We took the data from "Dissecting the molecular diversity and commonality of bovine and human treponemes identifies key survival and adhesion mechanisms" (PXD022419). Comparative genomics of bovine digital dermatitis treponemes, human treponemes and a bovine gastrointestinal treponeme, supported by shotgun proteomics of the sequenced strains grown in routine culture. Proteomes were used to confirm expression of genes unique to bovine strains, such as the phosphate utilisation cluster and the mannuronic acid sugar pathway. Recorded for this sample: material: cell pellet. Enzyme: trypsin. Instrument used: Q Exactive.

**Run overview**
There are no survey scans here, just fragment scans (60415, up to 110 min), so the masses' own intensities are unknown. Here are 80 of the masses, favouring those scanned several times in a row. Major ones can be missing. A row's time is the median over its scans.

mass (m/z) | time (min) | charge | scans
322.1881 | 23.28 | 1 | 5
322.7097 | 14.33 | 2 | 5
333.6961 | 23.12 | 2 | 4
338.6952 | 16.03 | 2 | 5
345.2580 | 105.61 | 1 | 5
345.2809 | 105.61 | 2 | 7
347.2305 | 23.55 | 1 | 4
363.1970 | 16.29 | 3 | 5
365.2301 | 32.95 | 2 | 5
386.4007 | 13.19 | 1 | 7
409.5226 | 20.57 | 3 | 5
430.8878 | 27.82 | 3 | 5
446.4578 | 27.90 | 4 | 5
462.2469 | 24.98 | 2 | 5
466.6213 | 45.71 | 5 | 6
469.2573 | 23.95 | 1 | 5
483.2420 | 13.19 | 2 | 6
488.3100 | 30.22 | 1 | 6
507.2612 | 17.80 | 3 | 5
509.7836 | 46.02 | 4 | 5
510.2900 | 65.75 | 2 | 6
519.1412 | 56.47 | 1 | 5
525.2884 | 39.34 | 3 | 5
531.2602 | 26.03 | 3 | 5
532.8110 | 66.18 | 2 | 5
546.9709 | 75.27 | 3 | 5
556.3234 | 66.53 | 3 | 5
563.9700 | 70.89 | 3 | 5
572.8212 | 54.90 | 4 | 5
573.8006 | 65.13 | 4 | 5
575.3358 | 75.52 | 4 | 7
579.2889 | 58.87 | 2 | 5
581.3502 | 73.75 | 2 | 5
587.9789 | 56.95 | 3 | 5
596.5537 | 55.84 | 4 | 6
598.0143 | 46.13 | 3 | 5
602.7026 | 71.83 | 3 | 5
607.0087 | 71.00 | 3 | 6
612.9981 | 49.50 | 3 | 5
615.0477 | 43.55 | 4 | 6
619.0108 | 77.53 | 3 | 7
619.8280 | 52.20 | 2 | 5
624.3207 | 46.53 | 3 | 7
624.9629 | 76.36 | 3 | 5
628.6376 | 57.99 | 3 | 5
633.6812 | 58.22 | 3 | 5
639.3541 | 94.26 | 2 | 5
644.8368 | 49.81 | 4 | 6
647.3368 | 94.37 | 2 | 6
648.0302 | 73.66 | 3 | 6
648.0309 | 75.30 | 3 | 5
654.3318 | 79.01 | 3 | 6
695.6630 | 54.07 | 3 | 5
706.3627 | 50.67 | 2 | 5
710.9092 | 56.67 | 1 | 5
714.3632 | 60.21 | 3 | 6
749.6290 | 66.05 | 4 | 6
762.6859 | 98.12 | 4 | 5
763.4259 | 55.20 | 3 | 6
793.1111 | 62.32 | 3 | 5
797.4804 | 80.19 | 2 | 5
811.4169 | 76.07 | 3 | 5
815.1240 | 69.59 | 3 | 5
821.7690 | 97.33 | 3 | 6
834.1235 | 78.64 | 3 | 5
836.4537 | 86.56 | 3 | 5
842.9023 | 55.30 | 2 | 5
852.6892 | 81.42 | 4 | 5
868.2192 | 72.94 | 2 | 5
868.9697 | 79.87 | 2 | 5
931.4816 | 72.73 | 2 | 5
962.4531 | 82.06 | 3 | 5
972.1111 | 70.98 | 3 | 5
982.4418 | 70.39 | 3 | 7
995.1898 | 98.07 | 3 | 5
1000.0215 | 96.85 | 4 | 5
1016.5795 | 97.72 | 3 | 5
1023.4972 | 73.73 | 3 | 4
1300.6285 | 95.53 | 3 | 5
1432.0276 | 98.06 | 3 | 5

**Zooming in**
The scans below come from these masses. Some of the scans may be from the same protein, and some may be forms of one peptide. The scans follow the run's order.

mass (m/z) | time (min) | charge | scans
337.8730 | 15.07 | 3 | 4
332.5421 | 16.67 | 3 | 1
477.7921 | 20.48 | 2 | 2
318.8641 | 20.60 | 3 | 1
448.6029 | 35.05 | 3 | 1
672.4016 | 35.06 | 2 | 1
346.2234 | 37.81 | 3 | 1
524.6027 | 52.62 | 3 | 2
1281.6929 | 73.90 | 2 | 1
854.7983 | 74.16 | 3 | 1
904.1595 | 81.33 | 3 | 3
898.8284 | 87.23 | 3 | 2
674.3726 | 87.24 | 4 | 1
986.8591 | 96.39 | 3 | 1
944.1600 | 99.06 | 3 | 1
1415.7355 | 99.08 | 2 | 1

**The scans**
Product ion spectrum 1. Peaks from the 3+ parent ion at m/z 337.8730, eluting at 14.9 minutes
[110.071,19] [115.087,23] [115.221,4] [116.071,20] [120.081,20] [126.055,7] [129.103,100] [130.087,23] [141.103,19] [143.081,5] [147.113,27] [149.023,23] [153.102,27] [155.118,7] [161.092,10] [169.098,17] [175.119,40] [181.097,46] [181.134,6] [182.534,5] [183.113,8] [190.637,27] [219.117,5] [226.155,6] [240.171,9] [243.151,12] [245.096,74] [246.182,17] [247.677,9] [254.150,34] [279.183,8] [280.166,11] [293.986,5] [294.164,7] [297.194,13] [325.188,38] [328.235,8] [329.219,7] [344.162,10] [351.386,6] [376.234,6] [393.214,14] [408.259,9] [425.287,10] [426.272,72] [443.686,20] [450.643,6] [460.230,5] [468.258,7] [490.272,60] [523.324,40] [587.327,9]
Fragment annotation: 129.103 = b2^2+, 130.087 = y1-NH3, 147.113 = y1, 240.171 = b2-NH3, 246.182 = y2, 294.164 = y5^2+, 297.194 = int(KPA), 329.219 = y3-CH4SO, 344.162 = int(PM[Oxidation]V), 393.214 = y3, 408.259 = b4-NH3, 425.287 = b4, 426.272 = y4-CH4SO, 490.272 = y4, 523.324 = y5-CH4SO, 587.327 = y5
Best candidate: KKPAPPM[Oxidation]VK
Probability correct: 0.99

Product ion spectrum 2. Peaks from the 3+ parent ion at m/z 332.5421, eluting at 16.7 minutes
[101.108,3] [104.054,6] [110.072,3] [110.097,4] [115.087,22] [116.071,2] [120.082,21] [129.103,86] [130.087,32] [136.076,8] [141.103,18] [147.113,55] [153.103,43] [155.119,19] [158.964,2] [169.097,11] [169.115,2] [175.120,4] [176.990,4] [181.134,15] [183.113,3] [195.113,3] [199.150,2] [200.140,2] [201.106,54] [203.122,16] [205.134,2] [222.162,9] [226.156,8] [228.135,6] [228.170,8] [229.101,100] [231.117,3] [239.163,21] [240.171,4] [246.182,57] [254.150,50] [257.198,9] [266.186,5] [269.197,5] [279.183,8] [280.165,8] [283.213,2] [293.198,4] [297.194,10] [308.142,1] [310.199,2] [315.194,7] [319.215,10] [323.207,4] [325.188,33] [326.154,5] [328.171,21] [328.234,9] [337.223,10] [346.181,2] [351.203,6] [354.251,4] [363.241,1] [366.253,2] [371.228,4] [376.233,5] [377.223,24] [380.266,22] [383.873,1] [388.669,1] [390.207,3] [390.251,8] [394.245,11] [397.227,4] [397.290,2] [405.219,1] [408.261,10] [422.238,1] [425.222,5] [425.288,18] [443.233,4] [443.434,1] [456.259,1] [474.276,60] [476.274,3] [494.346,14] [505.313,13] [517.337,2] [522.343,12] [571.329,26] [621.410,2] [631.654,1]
Against scan 1, this peptide measures about 15.99 Da lighter. The peaks in common include that scan's b2^2+, b4, y1 and y2. Shifted by that mass: that scan's y3 to 377.223, y4 to 474.276, y5 to 571.329.
Fragment annotation: 101.108 = a1, 104.054 = imm. M, 129.103 = b2^2+, 130.087 = y1-NH3, 147.113 = y1, 169.115 = b3-NH3^2+, 228.170 = y2-H2O, 240.171 = b2-NH3, 246.182 = y2, 257.198 = b2, 297.194 = int(KPA), 310.199 = b6^2+, 326.154 = int(PPM), 328.171 = int(PMV), 337.223 = b3-NH3, 354.251 = b3, 377.223 = y3, 394.245 = int(KPAP), 397.290 = a4, 408.261 = b4-NH3, 425.222 = int(PPMV), 425.288 = b4, 474.276 = y4, 494.346 = a5, 505.313 = b5-NH3, 522.343 = b5, 571.329 = y5
Best candidate: KKPAPPMVK
Probability correct: 0.99

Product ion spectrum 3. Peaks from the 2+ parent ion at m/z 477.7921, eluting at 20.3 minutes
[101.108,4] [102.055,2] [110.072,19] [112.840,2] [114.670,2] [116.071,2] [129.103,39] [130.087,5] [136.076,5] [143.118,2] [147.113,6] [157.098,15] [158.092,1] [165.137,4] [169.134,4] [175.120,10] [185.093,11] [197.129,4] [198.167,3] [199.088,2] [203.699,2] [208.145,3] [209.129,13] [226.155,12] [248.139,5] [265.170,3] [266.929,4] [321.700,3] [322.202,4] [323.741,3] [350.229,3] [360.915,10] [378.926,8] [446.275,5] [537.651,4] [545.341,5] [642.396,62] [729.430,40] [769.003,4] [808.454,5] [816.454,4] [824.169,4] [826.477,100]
Fragment annotation: 101.108 = a1, 157.098 = int(PS-CO), 158.092 = y1-NH3, 169.134 = int(PV-CO), 175.120 = y1, 185.093 = int(PS), 197.129 = int(PV), 208.145 = b2-H2O, 209.129 = b2-NH3, 226.155 = b2, 321.700 = y6^2+, 446.275 = y4, 545.341 = y5, 642.396 = y6, 729.430 = y7, 826.477 = y8
Best candidate: KPSPVTGIR
Probability correct: 0.99

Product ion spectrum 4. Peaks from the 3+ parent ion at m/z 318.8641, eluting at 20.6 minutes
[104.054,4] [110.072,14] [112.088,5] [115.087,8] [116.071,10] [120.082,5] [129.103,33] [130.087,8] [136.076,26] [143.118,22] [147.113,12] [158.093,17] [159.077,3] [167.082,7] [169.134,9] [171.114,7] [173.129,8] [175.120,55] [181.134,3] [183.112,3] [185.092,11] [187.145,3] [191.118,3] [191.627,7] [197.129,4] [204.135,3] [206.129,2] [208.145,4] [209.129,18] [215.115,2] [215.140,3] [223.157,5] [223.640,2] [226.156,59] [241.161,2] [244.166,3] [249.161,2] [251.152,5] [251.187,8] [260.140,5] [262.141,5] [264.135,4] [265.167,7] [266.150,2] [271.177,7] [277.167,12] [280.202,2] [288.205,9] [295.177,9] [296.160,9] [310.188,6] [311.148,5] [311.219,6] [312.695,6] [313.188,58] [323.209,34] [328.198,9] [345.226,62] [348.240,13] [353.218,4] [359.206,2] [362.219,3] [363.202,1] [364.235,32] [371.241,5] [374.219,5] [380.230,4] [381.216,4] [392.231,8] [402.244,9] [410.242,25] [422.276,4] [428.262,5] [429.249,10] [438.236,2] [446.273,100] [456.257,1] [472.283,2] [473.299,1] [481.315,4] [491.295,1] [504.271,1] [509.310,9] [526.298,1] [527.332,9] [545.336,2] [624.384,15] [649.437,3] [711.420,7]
The same neutral mass as scan 3, at another charge and at about the same time. The peaks in common include scan 3's b2, y1 and y4.
Fragment annotation: 112.088 = imm. R-NH3, 143.118 = int(GI-CO), 158.093 = y1-NH3, 159.077 = int(TG), 167.082 = int(PS-H2O), 169.134 = int(PV-CO), 171.114 = int(GI), 175.120 = y1, 185.092 = int(PS), 197.129 = int(PV), 208.145 = b2-H2O, 209.129 = b2-NH3, 223.640 = y4^2+, 226.156 = b2, 271.177 = y2-NH3, 288.205 = y2, 295.177 = b3-H2O, 296.160 = b3-NH3, 312.695 = y6-H2O^2+, 313.188 = b3, 328.198 = y3-NH3, 345.226 = y3, 381.216 = int(PSPV), 392.231 = b4-H2O, 410.242 = b4, 428.262 = y4-H2O, 429.249 = y4-NH3, 446.273 = y4, 481.315 = a5, 491.295 = b5-H2O, 509.310 = b5, 527.332 = y5-H2O, 624.384 = y6-H2O, 711.420 = y7-H2O
Best candidate: KPSPVTGIR
Probability correct: 0.99

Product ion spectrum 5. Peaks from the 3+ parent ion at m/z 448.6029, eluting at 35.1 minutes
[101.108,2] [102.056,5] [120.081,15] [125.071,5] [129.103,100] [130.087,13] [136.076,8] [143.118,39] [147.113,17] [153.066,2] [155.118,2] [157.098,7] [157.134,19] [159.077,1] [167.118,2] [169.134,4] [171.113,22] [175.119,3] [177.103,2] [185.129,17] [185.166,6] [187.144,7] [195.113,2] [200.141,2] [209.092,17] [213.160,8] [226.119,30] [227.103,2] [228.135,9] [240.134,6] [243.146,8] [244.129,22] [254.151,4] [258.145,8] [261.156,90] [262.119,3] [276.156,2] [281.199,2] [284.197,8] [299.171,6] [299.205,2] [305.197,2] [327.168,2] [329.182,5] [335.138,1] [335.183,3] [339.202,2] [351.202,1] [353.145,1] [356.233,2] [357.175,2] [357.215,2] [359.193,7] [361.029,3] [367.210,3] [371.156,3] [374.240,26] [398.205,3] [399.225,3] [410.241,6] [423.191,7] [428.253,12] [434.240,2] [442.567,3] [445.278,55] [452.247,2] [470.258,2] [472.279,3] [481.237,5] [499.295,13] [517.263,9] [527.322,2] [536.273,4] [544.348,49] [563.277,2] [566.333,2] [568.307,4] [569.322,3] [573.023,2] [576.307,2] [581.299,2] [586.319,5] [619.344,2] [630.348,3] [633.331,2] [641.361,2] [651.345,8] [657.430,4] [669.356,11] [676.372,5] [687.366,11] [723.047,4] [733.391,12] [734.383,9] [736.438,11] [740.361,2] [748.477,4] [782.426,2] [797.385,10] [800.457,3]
Fragment annotation: 101.108 = imm. K, 102.056 = imm. E, 129.103 = y1-H2O, 130.087 = y1-NH3, 143.118 = a2, 147.113 = y1, 157.134 = int(AI-CO), 159.077 = int(AS), 171.113 = b2, 185.129 = int(AI), 185.166 = int(IV-CO), 200.141 = int(IN-CO), 213.160 = int(IV), 228.135 = int(IN), 240.134 = int(KE-H2O), 243.146 = y2-H2O, 244.129 = y2-NH3, 258.145 = int(KE), 261.156 = y2, 281.199 = b3-H2O, 284.197 = int(IVA), 299.171 = int(AIN), 299.205 = b3, 329.182 = int(KEA), 335.183 = b7-H2O^2+, 356.233 = y3-H2O, 357.215 = y3-NH3, 374.240 = y3, 410.241 = b4-H2O, 428.253 = b4, 445.278 = y4, 499.295 = b5, 527.322 = y5-NH3, 544.348 = y5, 568.307 = b6-H2O, 586.319 = b6, 657.430 = y6, 669.356 = b7-H2O, 687.366 = b7, 800.457 = b8
Best candidate: GIKEASTIVAINK
Probability correct: 0.99

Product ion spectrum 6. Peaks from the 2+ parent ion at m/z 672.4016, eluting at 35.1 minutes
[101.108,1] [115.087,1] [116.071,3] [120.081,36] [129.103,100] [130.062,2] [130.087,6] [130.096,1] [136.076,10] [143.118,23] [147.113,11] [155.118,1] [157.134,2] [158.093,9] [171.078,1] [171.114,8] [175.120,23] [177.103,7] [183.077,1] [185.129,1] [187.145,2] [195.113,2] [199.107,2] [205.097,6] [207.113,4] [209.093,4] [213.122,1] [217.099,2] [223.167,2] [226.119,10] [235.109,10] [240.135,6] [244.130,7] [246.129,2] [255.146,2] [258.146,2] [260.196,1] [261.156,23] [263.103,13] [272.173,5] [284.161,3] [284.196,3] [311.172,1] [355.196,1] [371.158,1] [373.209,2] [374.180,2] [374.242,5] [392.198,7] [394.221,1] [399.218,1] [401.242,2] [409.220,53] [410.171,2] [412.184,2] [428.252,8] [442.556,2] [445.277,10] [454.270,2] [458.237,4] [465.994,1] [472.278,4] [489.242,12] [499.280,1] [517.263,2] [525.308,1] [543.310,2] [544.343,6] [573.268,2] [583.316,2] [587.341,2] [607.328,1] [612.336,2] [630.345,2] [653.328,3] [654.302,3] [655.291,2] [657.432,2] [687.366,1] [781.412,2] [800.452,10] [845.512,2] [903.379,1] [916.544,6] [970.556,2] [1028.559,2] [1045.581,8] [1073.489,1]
The same neutral mass as scan 5, at another charge and at about the same time. Recurring here: scan 5's b7, b8, y1, y2, y3, y4, y5 and y6.
Fragment annotation: 101.108 = imm. K, 129.103 = y1-H2O, 130.087 = y1-NH3, 143.118 = a2, 147.113 = y1, 171.114 = b2, 244.130 = y2-NH3, 261.156 = y2, 284.196 = int(IVA), 373.209 = int(ASTI), 374.242 = y3, 401.242 = int(STIV), 428.252 = b4, 445.277 = y4, 499.280 = b5, 544.343 = y5, 587.341 = y11^2+, 657.432 = y6, 687.366 = b7, 800.452 = b8, 845.512 = y8, 916.544 = y9, 970.556 = b10, 1028.559 = y10-NH3, 1045.581 = y10
Best candidate: GIKEASTIVAINK
Probability correct: 0.99

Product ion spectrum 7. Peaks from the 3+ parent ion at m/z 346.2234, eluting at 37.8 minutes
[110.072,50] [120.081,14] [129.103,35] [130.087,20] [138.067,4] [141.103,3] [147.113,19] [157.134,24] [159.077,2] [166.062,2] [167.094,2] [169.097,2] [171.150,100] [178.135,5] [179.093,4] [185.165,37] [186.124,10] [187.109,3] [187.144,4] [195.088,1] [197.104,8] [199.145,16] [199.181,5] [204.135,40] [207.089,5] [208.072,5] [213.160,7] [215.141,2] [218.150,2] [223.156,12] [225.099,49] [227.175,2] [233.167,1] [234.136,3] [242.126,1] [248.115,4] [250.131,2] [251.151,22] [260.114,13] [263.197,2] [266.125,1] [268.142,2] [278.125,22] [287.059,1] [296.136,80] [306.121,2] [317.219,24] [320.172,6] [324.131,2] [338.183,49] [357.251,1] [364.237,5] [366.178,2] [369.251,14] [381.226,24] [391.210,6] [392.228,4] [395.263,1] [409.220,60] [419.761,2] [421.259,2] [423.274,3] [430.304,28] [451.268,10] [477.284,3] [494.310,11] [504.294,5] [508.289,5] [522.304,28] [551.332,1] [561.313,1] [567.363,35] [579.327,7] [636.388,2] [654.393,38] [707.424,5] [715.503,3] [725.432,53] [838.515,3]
Fragment annotation: 110.072 = imm. H, 129.103 = y1-H2O, 130.087 = y1-NH3, 147.113 = y1, 171.150 = a2, 186.124 = y2-H2O, 187.109 = y2-NH3, 199.145 = b2, 204.135 = y2, 278.125 = int(ASH-H2O), 296.136 = int(ASH), 317.219 = y3, 320.172 = int(SHL-H2O), 338.183 = int(SHL), 364.237 = int(HLL), 409.220 = int(IASH), 419.761 = y8^2+, 421.259 = int(HLLG), 430.304 = y4, 451.268 = int(SHLL), 567.363 = y5, 636.388 = y6-H2O, 654.393 = y6, 707.424 = y7-H2O, 725.432 = y7, 838.515 = y8
Best candidate: VVIASHLLGK
Probability correct: 0.99

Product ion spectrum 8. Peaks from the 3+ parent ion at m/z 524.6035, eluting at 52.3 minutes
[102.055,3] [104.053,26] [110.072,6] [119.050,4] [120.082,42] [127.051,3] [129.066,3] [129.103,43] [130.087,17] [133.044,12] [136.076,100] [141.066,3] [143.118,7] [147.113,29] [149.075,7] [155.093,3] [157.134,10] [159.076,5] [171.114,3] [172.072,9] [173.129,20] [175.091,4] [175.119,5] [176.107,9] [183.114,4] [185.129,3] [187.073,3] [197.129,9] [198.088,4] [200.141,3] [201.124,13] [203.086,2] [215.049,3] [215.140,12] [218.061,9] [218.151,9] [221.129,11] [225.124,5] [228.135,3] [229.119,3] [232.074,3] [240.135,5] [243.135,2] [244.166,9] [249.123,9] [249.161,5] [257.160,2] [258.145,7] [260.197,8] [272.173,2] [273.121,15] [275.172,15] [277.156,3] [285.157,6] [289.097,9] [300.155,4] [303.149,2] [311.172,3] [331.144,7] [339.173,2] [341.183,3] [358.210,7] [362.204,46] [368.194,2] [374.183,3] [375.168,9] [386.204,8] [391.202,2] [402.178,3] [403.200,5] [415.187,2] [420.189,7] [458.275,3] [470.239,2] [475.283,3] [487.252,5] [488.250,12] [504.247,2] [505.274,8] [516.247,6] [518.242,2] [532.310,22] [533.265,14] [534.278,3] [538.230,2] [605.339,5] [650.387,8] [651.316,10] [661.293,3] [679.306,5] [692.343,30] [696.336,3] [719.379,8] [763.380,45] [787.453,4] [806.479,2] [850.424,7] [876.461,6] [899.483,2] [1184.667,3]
Fragment annotation: 120.082 = imm. F, 129.066 = int(GA), 129.103 = y1-H2O, 130.087 = y1-NH3, 133.044 = imm. C(cam), 136.076 = imm. Y, 141.066 = int(TG-H2O), 143.118 = int(GI-CO), 147.113 = y1, 157.134 = int(IA-CO), 159.076 = int(TG), 171.114 = int(GI), 172.072 = int(GN), 185.129 = int(IA), 200.141 = y2-H2O, 201.124 = y2-NH3, 218.061 = int(C[Carbamidomethyl]G), 218.151 = y2, 221.129 = a2, 228.135 = int(NL), 232.074 = int(AC[Carbamidomethyl]), 249.123 = b2, 249.161 = int(LY-CO), 257.160 = y3-H2O, 258.145 = y3-NH3, 273.121 = int(TGN), 275.172 = y3, 277.156 = int(LY), 285.157 = int(GNL), 289.097 = int(AC[Carbamidomethyl]G), 331.144 = int(C[Carbamidomethyl]GI), 362.204 = y4, 386.204 = int(TGNL), 402.178 = b4-H2O, 420.189 = b4, 516.247 = b5-NH3, 532.310 = y6, 679.306 = b6-NH3, 692.343 = y7, 696.336 = b6, 763.380 = y8, 876.461 = y9
Best candidate: FTGNLYIAC[Carbamidomethyl]GISGAK
Probability correct: 0.99

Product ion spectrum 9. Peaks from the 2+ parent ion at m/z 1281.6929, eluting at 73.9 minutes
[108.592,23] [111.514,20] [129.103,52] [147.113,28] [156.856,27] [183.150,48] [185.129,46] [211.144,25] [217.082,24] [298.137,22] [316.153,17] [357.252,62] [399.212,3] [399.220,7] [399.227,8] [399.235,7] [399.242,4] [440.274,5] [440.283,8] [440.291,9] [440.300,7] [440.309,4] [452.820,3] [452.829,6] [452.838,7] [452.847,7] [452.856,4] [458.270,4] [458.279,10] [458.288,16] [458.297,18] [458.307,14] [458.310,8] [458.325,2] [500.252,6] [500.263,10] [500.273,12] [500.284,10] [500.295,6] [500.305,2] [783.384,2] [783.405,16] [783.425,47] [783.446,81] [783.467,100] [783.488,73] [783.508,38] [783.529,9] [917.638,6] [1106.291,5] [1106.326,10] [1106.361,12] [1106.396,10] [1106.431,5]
Fragment annotation: 129.103 = y1-H2O, 147.113 = y1, 185.129 = b2, 316.153 = int(VDT), 357.252 = y3, 399.227 = b4, 440.283 = y4-H2O, 458.297 = y4, 500.273 = b5, 783.467 = y7
Best candidate: ALVDTLKADGYDFTVGIPIDTPIK
Probability correct: 0.90

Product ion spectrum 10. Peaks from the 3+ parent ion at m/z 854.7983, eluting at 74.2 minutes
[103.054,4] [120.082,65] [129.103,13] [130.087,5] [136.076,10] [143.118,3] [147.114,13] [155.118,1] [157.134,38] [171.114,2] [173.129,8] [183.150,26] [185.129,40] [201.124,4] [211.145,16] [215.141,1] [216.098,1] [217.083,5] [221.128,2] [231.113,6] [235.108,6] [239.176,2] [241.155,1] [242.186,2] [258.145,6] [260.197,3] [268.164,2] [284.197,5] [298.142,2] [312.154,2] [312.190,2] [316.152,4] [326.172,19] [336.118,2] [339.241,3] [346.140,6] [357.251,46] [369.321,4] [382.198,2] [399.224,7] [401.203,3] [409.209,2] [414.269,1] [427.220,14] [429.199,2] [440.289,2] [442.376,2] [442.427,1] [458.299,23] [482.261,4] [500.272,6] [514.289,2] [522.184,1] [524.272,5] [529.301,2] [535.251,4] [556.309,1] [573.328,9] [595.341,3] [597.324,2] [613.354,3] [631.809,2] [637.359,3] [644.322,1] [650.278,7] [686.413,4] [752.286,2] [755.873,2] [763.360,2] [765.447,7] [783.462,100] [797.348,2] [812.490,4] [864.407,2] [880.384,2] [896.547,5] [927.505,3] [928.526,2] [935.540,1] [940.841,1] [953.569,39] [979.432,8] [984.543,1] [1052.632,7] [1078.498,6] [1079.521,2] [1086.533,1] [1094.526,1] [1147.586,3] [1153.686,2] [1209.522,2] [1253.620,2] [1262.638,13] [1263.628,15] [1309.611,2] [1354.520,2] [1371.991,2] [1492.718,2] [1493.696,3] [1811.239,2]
The same neutral mass as scan 9, at another charge and at about the same time. Recurring here: that scan's b2, b4, b5, y1, y3, y4 and y7.
Fragment annotation: 120.082 = imm. F, 129.103 = y1-H2O, 130.087 = y1-NH3, 136.076 = imm. Y, 143.118 = int(GI-CO), 147.114 = y1, 157.134 = a2, 171.114 = int(GI), 173.129 = int(TV-CO), 183.150 = int(IP-CO), 185.129 = b2, 201.124 = int(TV), 211.145 = int(IP), 215.141 = int(TL), 217.083 = int(DT), 242.186 = y2-H2O, 258.145 = int(TVG), 260.197 = y2, 268.164 = int(GIP), 284.197 = b3, 298.142 = int(VDT-H2O), 312.190 = int(TPI), 316.152 = int(VDT), 326.172 = int(PID), 336.118 = int(DGY), 339.241 = y3-H2O, 357.251 = y3, 399.224 = b4, 414.269 = int(TLKA), 427.220 = int(PIDT), 440.289 = y4-H2O, 458.299 = y4, 482.261 = b5-H2O, 500.272 = b5, 524.272 = int(PIDTP), 573.328 = y5, 595.341 = b6-H2O, 613.354 = b6, 637.359 = int(PIDTPI), 686.413 = y6, 755.873 = b14^2+, 765.447 = y7-H2O, 783.462 = y7, 812.490 = b8, 896.547 = y8, 927.505 = b9, 953.569 = y9, 984.543 = b10, 1052.632 = y10, 1153.686 = y11, 1262.638 = b12
Best candidate: ALVDTLKADGYDFTVGIPIDTPIK
Probability correct: 0.99

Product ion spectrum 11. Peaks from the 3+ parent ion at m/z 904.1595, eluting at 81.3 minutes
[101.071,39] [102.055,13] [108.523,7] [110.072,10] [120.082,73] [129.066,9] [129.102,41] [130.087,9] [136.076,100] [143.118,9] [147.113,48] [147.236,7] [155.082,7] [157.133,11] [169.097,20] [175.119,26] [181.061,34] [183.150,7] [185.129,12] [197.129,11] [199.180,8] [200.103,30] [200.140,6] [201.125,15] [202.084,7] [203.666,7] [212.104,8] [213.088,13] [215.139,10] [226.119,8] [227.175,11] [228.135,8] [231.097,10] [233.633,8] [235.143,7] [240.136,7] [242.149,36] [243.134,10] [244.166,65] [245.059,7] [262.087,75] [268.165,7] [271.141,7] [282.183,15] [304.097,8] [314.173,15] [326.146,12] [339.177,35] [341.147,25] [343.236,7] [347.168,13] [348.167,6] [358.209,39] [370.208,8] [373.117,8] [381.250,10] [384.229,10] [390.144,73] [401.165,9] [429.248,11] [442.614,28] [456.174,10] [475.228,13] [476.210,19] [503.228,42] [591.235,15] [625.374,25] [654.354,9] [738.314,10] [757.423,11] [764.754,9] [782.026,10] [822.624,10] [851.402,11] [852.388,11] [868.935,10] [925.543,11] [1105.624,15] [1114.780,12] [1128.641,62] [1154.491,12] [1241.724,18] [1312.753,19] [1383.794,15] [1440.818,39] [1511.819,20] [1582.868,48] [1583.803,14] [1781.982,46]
Fragment annotation: 101.071 = imm. Q, 102.055 = imm. E, 129.102 = y1-H2O, 130.087 = y1-NH3, 147.113 = y1, 200.103 = int(AAG), 245.059 = b2-NH3, 262.087 = b2, 268.165 = int(PVA), 271.141 = int(AQA), 314.173 = int(IEA), 326.146 = b3-CH4SO, 343.236 = y3-H2O, 373.117 = b3-NH3, 390.144 = b3, 503.228 = b4, 1128.641 = y11, 1241.724 = y12, 1312.753 = y13, 1383.794 = y14, 1440.818 = y15, 1781.982 = y19
Best candidate: NM[Oxidation]QLIEALAQAAGAAIGASRPVAETLK
Probability correct: 0.90
Likely co-fragmented peptide: AGLQPGADISIALDC[Carbamidomethyl]ASSELFDEGDR (3+, m/z 903.09): 129.066 = b2, 175.119 = y1, 242.149 = b3, 347.168 = y3, 370.208 = b4, 476.210 = y4, 591.235 = y5, 1154.491 = y10

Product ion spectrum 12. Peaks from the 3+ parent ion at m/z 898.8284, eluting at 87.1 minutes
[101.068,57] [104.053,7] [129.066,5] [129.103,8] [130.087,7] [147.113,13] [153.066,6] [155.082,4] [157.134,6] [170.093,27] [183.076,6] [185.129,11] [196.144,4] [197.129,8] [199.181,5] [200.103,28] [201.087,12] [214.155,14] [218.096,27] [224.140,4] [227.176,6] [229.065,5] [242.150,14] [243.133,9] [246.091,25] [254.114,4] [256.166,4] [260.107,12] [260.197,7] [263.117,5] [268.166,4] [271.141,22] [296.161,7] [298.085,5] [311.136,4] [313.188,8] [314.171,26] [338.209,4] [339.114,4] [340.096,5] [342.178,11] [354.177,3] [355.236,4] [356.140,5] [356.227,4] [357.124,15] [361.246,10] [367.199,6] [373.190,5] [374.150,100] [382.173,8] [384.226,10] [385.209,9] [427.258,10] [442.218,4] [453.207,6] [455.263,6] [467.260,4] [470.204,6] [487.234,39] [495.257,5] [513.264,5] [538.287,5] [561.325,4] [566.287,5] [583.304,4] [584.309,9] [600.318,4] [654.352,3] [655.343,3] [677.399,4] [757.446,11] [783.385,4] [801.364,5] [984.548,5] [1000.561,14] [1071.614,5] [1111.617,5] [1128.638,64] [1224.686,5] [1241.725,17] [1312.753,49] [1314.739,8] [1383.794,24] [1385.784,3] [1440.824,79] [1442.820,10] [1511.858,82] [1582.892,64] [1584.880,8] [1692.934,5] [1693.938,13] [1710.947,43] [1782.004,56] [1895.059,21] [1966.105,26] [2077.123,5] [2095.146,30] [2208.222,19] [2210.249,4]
Relative to scan 11, this peptide measures about 15.99 Da lighter. Shared peaks include that scan's y1, y11, y12, y13, y14, y15 and y19. Shifted by that mass: scan 11's b2 to 246.091, b3 to 374.150, b4 to 487.234.
Fragment annotation: 104.053 = imm. M, 129.066 = int(AG), 129.103 = y1-H2O, 130.087 = y1-NH3, 147.113 = y1, 157.134 = int(AL-CO), 183.076 = int(EA-H2O), 185.129 = int(AL), 197.129 = int(PV), 199.181 = int(LI-CO), 200.103 = int(AQ), 201.087 = int(EA), 214.155 = int(QL-CO), 218.096 = a2, 227.176 = int(LI), 229.065 = b2-NH3, 242.150 = int(QL), 243.133 = int(IE), 246.091 = b2, 256.166 = int(ALA), 260.107 = int(MQ), 260.197 = y2, 268.166 = int(PVA), 271.141 = int(AQA), 296.161 = int(IEA-H2O), 313.188 = int(LAQ), 314.171 = int(IEA), 342.178 = int(AQAA), 355.236 = int(QLI), 356.140 = b3-H2O, 357.124 = b3-NH3, 361.246 = y3, 373.190 = int(MQL), 374.150 = b3, 384.226 = int(ALAQ), 385.209 = int(EALA), 427.258 = int(LIEA), 470.204 = b4-NH3, 487.234 = b4, 561.325 = y5, 600.318 = b5, 757.446 = y7, 1071.614 = y10, 1111.617 = y11-NH3, 1128.638 = y11, 1224.686 = y12-NH3, 1241.725 = y12, 1312.753 = y13, 1383.794 = y14, 1440.824 = y15, 1511.858 = y16, 1582.892 = y17, 1692.934 = y18-H2O, 1693.938 = y18-NH3, 1710.947 = y18, 1782.004 = y19, 1895.059 = y20, 1966.105 = y21, 2077.123 = y22-H2O, 2095.146 = y22, 2208.222 = y23
Best candidate: NMQLIEALAQAAGAAIGASRPVAETLK
Probability correct: 0.99

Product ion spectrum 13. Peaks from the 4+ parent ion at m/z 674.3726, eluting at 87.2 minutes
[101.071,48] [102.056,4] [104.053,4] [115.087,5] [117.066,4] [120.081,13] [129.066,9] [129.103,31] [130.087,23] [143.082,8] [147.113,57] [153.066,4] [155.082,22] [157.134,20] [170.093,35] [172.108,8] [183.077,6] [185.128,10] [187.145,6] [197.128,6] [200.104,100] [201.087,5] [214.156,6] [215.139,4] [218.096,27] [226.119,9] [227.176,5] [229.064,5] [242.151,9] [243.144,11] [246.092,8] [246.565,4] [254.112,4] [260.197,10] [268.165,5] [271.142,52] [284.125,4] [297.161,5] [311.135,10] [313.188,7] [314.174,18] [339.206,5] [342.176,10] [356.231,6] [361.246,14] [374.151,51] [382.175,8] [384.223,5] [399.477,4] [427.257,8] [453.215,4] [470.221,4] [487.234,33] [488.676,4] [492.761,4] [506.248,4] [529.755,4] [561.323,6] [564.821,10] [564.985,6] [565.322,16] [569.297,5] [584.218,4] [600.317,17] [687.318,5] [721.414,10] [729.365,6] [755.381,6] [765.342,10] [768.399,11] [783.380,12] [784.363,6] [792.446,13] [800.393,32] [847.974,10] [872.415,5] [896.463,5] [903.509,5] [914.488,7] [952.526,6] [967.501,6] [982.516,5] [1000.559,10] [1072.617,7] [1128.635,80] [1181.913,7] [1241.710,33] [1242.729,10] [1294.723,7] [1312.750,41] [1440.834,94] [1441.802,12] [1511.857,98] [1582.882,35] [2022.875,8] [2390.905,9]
The same neutral mass as scan 12, at another charge and at about the same time. Shared peaks include that scan's y3, y5, y11, y12, y13, y15, y16 and y17.
Fragment annotation: 101.071 = imm. Q, 102.056 = imm. E, 104.053 = imm. M, 115.087 = int(AA-CO), 129.066 = int(AG), 129.103 = y1-H2O, 130.087 = y1-NH3, 143.082 = int(AA), 147.113 = y1, 157.134 = int(AL-CO), 172.108 = int(AQ-CO), 183.077 = int(EA-H2O), 185.128 = int(AL), 187.145 = int(TL-CO), 197.128 = int(PV), 200.104 = int(AQ), 201.087 = int(EA), 214.156 = int(QL-CO), 215.139 = int(TL), 218.096 = a2, 227.176 = int(LI), 229.064 = b2-NH3, 242.151 = int(QL), 246.092 = b2, 260.197 = y2, 268.165 = int(PVA), 271.142 = int(AQA), 313.188 = int(LAQ), 342.176 = int(AQAA), 361.246 = y3, 374.151 = b3, 384.223 = int(ALAQ), 427.257 = int(LIEA), 487.234 = b4, 561.323 = y5, 564.821 = y11^2+, 600.317 = b5, 729.365 = b6, 783.380 = b7-NH3, 800.393 = b7, 896.463 = b8-NH3, 967.501 = b9-NH3, 1000.559 = y9, 1128.635 = y11, 1241.710 = y12, 1294.723 = y13-H2O, 1312.750 = y13, 1440.834 = y15, 1511.857 = y16, 1582.882 = y17
Best candidate: NMQLIEALAQAAGAAIGASRPVAETLK
Probability correct: 0.99

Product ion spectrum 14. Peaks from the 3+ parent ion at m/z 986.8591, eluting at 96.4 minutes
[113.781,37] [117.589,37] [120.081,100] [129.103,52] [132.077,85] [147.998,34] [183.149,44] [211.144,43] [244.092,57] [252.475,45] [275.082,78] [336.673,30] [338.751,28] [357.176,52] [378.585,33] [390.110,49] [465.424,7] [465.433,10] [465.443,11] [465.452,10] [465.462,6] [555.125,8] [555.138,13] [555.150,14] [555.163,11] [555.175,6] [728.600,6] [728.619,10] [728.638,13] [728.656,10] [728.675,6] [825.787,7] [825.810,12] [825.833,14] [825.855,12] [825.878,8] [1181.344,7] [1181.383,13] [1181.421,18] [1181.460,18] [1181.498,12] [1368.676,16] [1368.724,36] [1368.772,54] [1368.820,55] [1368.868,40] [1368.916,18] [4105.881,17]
Fragment annotation: 129.103 = y1-H2O, 275.082 = b2, 390.110 = b3, 1368.820 = y12
Best candidate: NC[Carbamidomethyl]DYGIIGDINEILPLLIQELGTEKK
Probability correct: 0.60

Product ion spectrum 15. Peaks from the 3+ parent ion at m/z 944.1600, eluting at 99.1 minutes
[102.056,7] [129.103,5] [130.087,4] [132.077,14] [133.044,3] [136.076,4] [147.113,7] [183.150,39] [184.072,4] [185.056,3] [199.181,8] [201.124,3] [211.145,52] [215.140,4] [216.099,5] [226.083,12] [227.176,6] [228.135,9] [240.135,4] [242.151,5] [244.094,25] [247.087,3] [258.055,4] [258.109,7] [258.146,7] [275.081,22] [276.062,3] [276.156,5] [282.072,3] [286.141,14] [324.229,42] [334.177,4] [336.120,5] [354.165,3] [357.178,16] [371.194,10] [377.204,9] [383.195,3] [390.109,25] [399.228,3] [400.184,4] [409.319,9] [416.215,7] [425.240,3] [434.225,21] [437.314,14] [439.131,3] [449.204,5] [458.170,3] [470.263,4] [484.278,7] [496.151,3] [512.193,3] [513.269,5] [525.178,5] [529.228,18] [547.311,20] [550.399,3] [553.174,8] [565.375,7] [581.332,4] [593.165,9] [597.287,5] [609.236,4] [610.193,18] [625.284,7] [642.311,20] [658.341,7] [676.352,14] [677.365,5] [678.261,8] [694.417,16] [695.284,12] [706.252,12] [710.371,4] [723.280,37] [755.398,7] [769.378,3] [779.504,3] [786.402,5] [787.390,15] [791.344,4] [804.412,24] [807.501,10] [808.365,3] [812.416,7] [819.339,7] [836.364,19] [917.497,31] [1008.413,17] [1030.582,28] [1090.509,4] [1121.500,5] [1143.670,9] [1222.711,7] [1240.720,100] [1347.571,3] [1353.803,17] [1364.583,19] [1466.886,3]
Fragment annotation: 102.056 = imm. E, 129.103 = y1-H2O, 130.087 = y1-NH3, 133.044 = imm. C(cam), 136.076 = imm. Y, 147.113 = y1, 183.150 = int(LP-CO), 199.181 = int(II-CO), 211.145 = int(LP), 216.099 = int(NE-CO), 226.083 = int(NE-H2O), 227.176 = int(II), 228.135 = int(IN), 242.151 = int(IQ), 244.094 = int(NE), 247.087 = a2, 258.055 = b2-NH3, 258.109 = int(QE), 258.146 = y2-H2O, 275.081 = b2, 276.156 = y2, 286.141 = int(IGD), 324.229 = int(ILP), 334.177 = int(YGI), 336.120 = int(DYG), 357.178 = int(INE), 371.194 = int(IQE), 377.204 = y3, 390.109 = b3, 399.228 = int(IIGD), 400.184 = int(GDIN), 416.215 = y4-H2O, 434.225 = y4, 437.314 = int(ILPL), 439.131 = int(C[Carbamidomethyl]DY), 449.204 = int(DYGI), 470.263 = int(INEI), 484.278 = int(LIQE), 496.151 = int(C[Carbamidomethyl]DYG), 525.178 = a4, 547.311 = y5, 553.174 = b4, 565.375 = int(PLLIQ), 593.165 = b5-NH3, 610.193 = b5, 658.341 = y6-H2O, 676.352 = y6, 694.417 = int(PLLIQE), 695.284 = a6, 706.252 = b6-NH3, 723.280 = b6, 786.402 = y7-H2O, 787.390 = y7-NH3, 804.412 = y7, 808.365 = a7, 819.339 = b7-NH3, 836.364 = b7, 917.497 = y8, 1008.413 = b9, 1030.582 = y9, 1121.500 = b10, 1143.670 = y10, 1222.711 = y11-H2O, 1240.720 = y11, 1353.803 = y12, 1364.583 = b12, 1466.886 = y13
Best candidate: NC[Carbamidomethyl]DYGIIGDINEILPLLIQELGTEK
Probability correct: 0.99

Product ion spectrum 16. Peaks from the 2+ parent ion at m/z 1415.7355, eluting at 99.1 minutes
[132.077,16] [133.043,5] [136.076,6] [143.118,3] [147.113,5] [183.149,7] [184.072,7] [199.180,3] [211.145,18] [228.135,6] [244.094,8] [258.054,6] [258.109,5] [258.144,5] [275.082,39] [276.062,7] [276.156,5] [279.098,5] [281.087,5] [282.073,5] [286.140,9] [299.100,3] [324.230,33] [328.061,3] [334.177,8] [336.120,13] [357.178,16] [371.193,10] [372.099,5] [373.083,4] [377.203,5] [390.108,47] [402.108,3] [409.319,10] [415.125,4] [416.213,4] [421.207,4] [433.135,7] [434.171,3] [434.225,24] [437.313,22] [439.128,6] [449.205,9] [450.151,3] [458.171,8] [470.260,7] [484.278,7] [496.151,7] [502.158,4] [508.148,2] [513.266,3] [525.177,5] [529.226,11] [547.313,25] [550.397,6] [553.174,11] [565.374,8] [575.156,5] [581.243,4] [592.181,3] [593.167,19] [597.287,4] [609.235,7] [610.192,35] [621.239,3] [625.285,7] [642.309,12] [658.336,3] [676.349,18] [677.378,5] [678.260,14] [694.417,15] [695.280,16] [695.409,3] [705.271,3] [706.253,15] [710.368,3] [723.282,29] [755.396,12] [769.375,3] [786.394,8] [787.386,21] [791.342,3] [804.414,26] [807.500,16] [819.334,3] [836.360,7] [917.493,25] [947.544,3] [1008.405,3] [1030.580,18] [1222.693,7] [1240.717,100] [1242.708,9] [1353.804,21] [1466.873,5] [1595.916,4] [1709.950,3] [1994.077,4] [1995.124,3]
The same neutral mass as scan 15, in a different charge state and at about the same time. Shared peaks include scan 15's y5, y6, y7, y8, y9, y11, y12 and y13.
Fragment annotation: 133.043 = imm. C(cam), 136.076 = imm. Y, 147.113 = y1, 183.149 = int(LP-CO), 211.145 = int(LP), 228.135 = int(IN), 244.094 = int(NE), 258.054 = b2-NH3, 258.109 = int(QE), 258.144 = y2-H2O, 275.082 = b2, 276.156 = y2, 279.098 = int(DY), 286.140 = int(IGD), 324.230 = int(ILP), 334.177 = int(YGI), 336.120 = int(DYG), 357.178 = int(INE), 371.193 = int(IQE), 372.099 = b3-H2O, 373.083 = b3-NH3, 377.203 = y3, 390.108 = b3, 416.213 = y4-H2O, 434.225 = y4, 437.313 = int(ILPL), 439.128 = int(C[Carbamidomethyl]DY), 449.205 = int(DYGI), 470.260 = int(INEI), 484.278 = int(LIQE), 496.151 = int(C[Carbamidomethyl]DYG), 525.177 = a4, 547.313 = y5, 553.174 = b4, 565.374 = int(PLLIQ), 592.181 = b5-H2O, 593.167 = b5-NH3, 610.192 = b5, 658.336 = y6-H2O, 676.349 = y6, 694.417 = int(PLLIQE), 695.280 = a6, 705.271 = b6-H2O, 706.253 = b6-NH3, 723.282 = b6, 786.394 = y7-H2O, 787.386 = y7-NH3, 804.414 = y7, 819.334 = b7-NH3, 836.360 = b7, 917.493 = y8, 1008.405 = b9, 1030.580 = y9, 1222.693 = y11-H2O, 1240.717 = y11, 1353.804 = y12, 1466.873 = y13, 1595.916 = y14, 1709.950 = y15, 1995.124 = y18
Best candidate: NC[Carbamidomethyl]DYGIIGDINEILPLLIQELGTEK
Probability correct: 0.99

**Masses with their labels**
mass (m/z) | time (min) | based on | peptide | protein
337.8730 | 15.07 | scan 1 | KKPAPPM[Oxidation]VK | Cyclohex-1-ene-1-carbonyl-CoA dehydrogenase (A0A0B7GZ80)
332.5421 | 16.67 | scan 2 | KKPAPPMVK | Cyclohex-1-ene-1-carbonyl-CoA dehydrogenase (A0A0B7GZ80)
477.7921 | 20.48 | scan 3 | KPSPVTGIR | Cyclohex-1-ene-1-carbonyl-CoA dehydrogenase (A0A0B7GZ80)
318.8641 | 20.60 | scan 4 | KPSPVTGIR | Cyclohex-1-ene-1-carbonyl-CoA dehydrogenase (A0A0B7GZ80)
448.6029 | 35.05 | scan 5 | GIKEASTIVAINK | Cyclohex-1-ene-1-carbonyl-CoA dehydrogenase (A0A0B7GZ80)
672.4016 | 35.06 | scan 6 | GIKEASTIVAINK | Cyclohex-1-ene-1-carbonyl-CoA dehydrogenase (A0A0B7GZ80)
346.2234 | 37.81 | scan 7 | VVIASHLLGK | Cyclohex-1-ene-1-carbonyl-CoA dehydrogenase (A0A0B7GZ80)
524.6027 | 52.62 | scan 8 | FTGNLYIAC[Carbamidomethyl]GISGAK | Cyclohex-1-ene-1-carbonyl-CoA dehydrogenase (A0A0B7GZ80)
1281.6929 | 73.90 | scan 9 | ALVDTLKADGYDFTVGIPIDTPIK | Cyclohex-1-ene-1-carbonyl-CoA dehydrogenase (A0A0B7GZ80)
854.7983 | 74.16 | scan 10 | ALVDTLKADGYDFTVGIPIDTPIK | Cyclohex-1-ene-1-carbonyl-CoA dehydrogenase (A0A0B7GZ80)
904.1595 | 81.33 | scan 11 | NM[Oxidation]QLIEALAQAAGAAIGASRPVAETLK | Cyclohex-1-ene-1-carbonyl-CoA dehydrogenase (A0A0B7GZ80)
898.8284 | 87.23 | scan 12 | NMQLIEALAQAAGAAIGASRPVAETLK | Cyclohex-1-ene-1-carbonyl-CoA dehydrogenase (A0A0B7GZ80)
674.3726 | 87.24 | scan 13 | NMQLIEALAQAAGAAIGASRPVAETLK | Cyclohex-1-ene-1-carbonyl-CoA dehydrogenase (A0A0B7GZ80)
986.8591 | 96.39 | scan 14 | NC[Carbamidomethyl]DYGIIGDINEILPLLIQELGTEKK (uncertain) | Cyclohex-1-ene-1-carbonyl-CoA dehydrogenase (A0A0B7GZ80), if the peptide is right
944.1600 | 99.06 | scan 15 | NC[Carbamidomethyl]DYGIIGDINEILPLLIQELGTEK | Cyclohex-1-ene-1-carbonyl-CoA dehydrogenase (A0A0B7GZ80)
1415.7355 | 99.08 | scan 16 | NC[Carbamidomethyl]DYGIIGDINEILPLLIQELGTEK | Cyclohex-1-ene-1-carbonyl-CoA dehydrogenase (A0A0B7GZ80)

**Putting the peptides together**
- Scans 1, 2, 3, 4, 5, 6, 7, 8, 9, 10, 11, 12, 13, 15 and 16: 8 peptides of Cyclohex-1-ene-1-carbonyl-CoA dehydrogenase (FUT82_13575, A0A0B7GZ80, Treponema phagedenis). These scans cover residues 371-380, 396-404, 420-443, 460-486, 501-515, 520-532 and 541-574 of its 643 residues. Scan 14 may belong here too.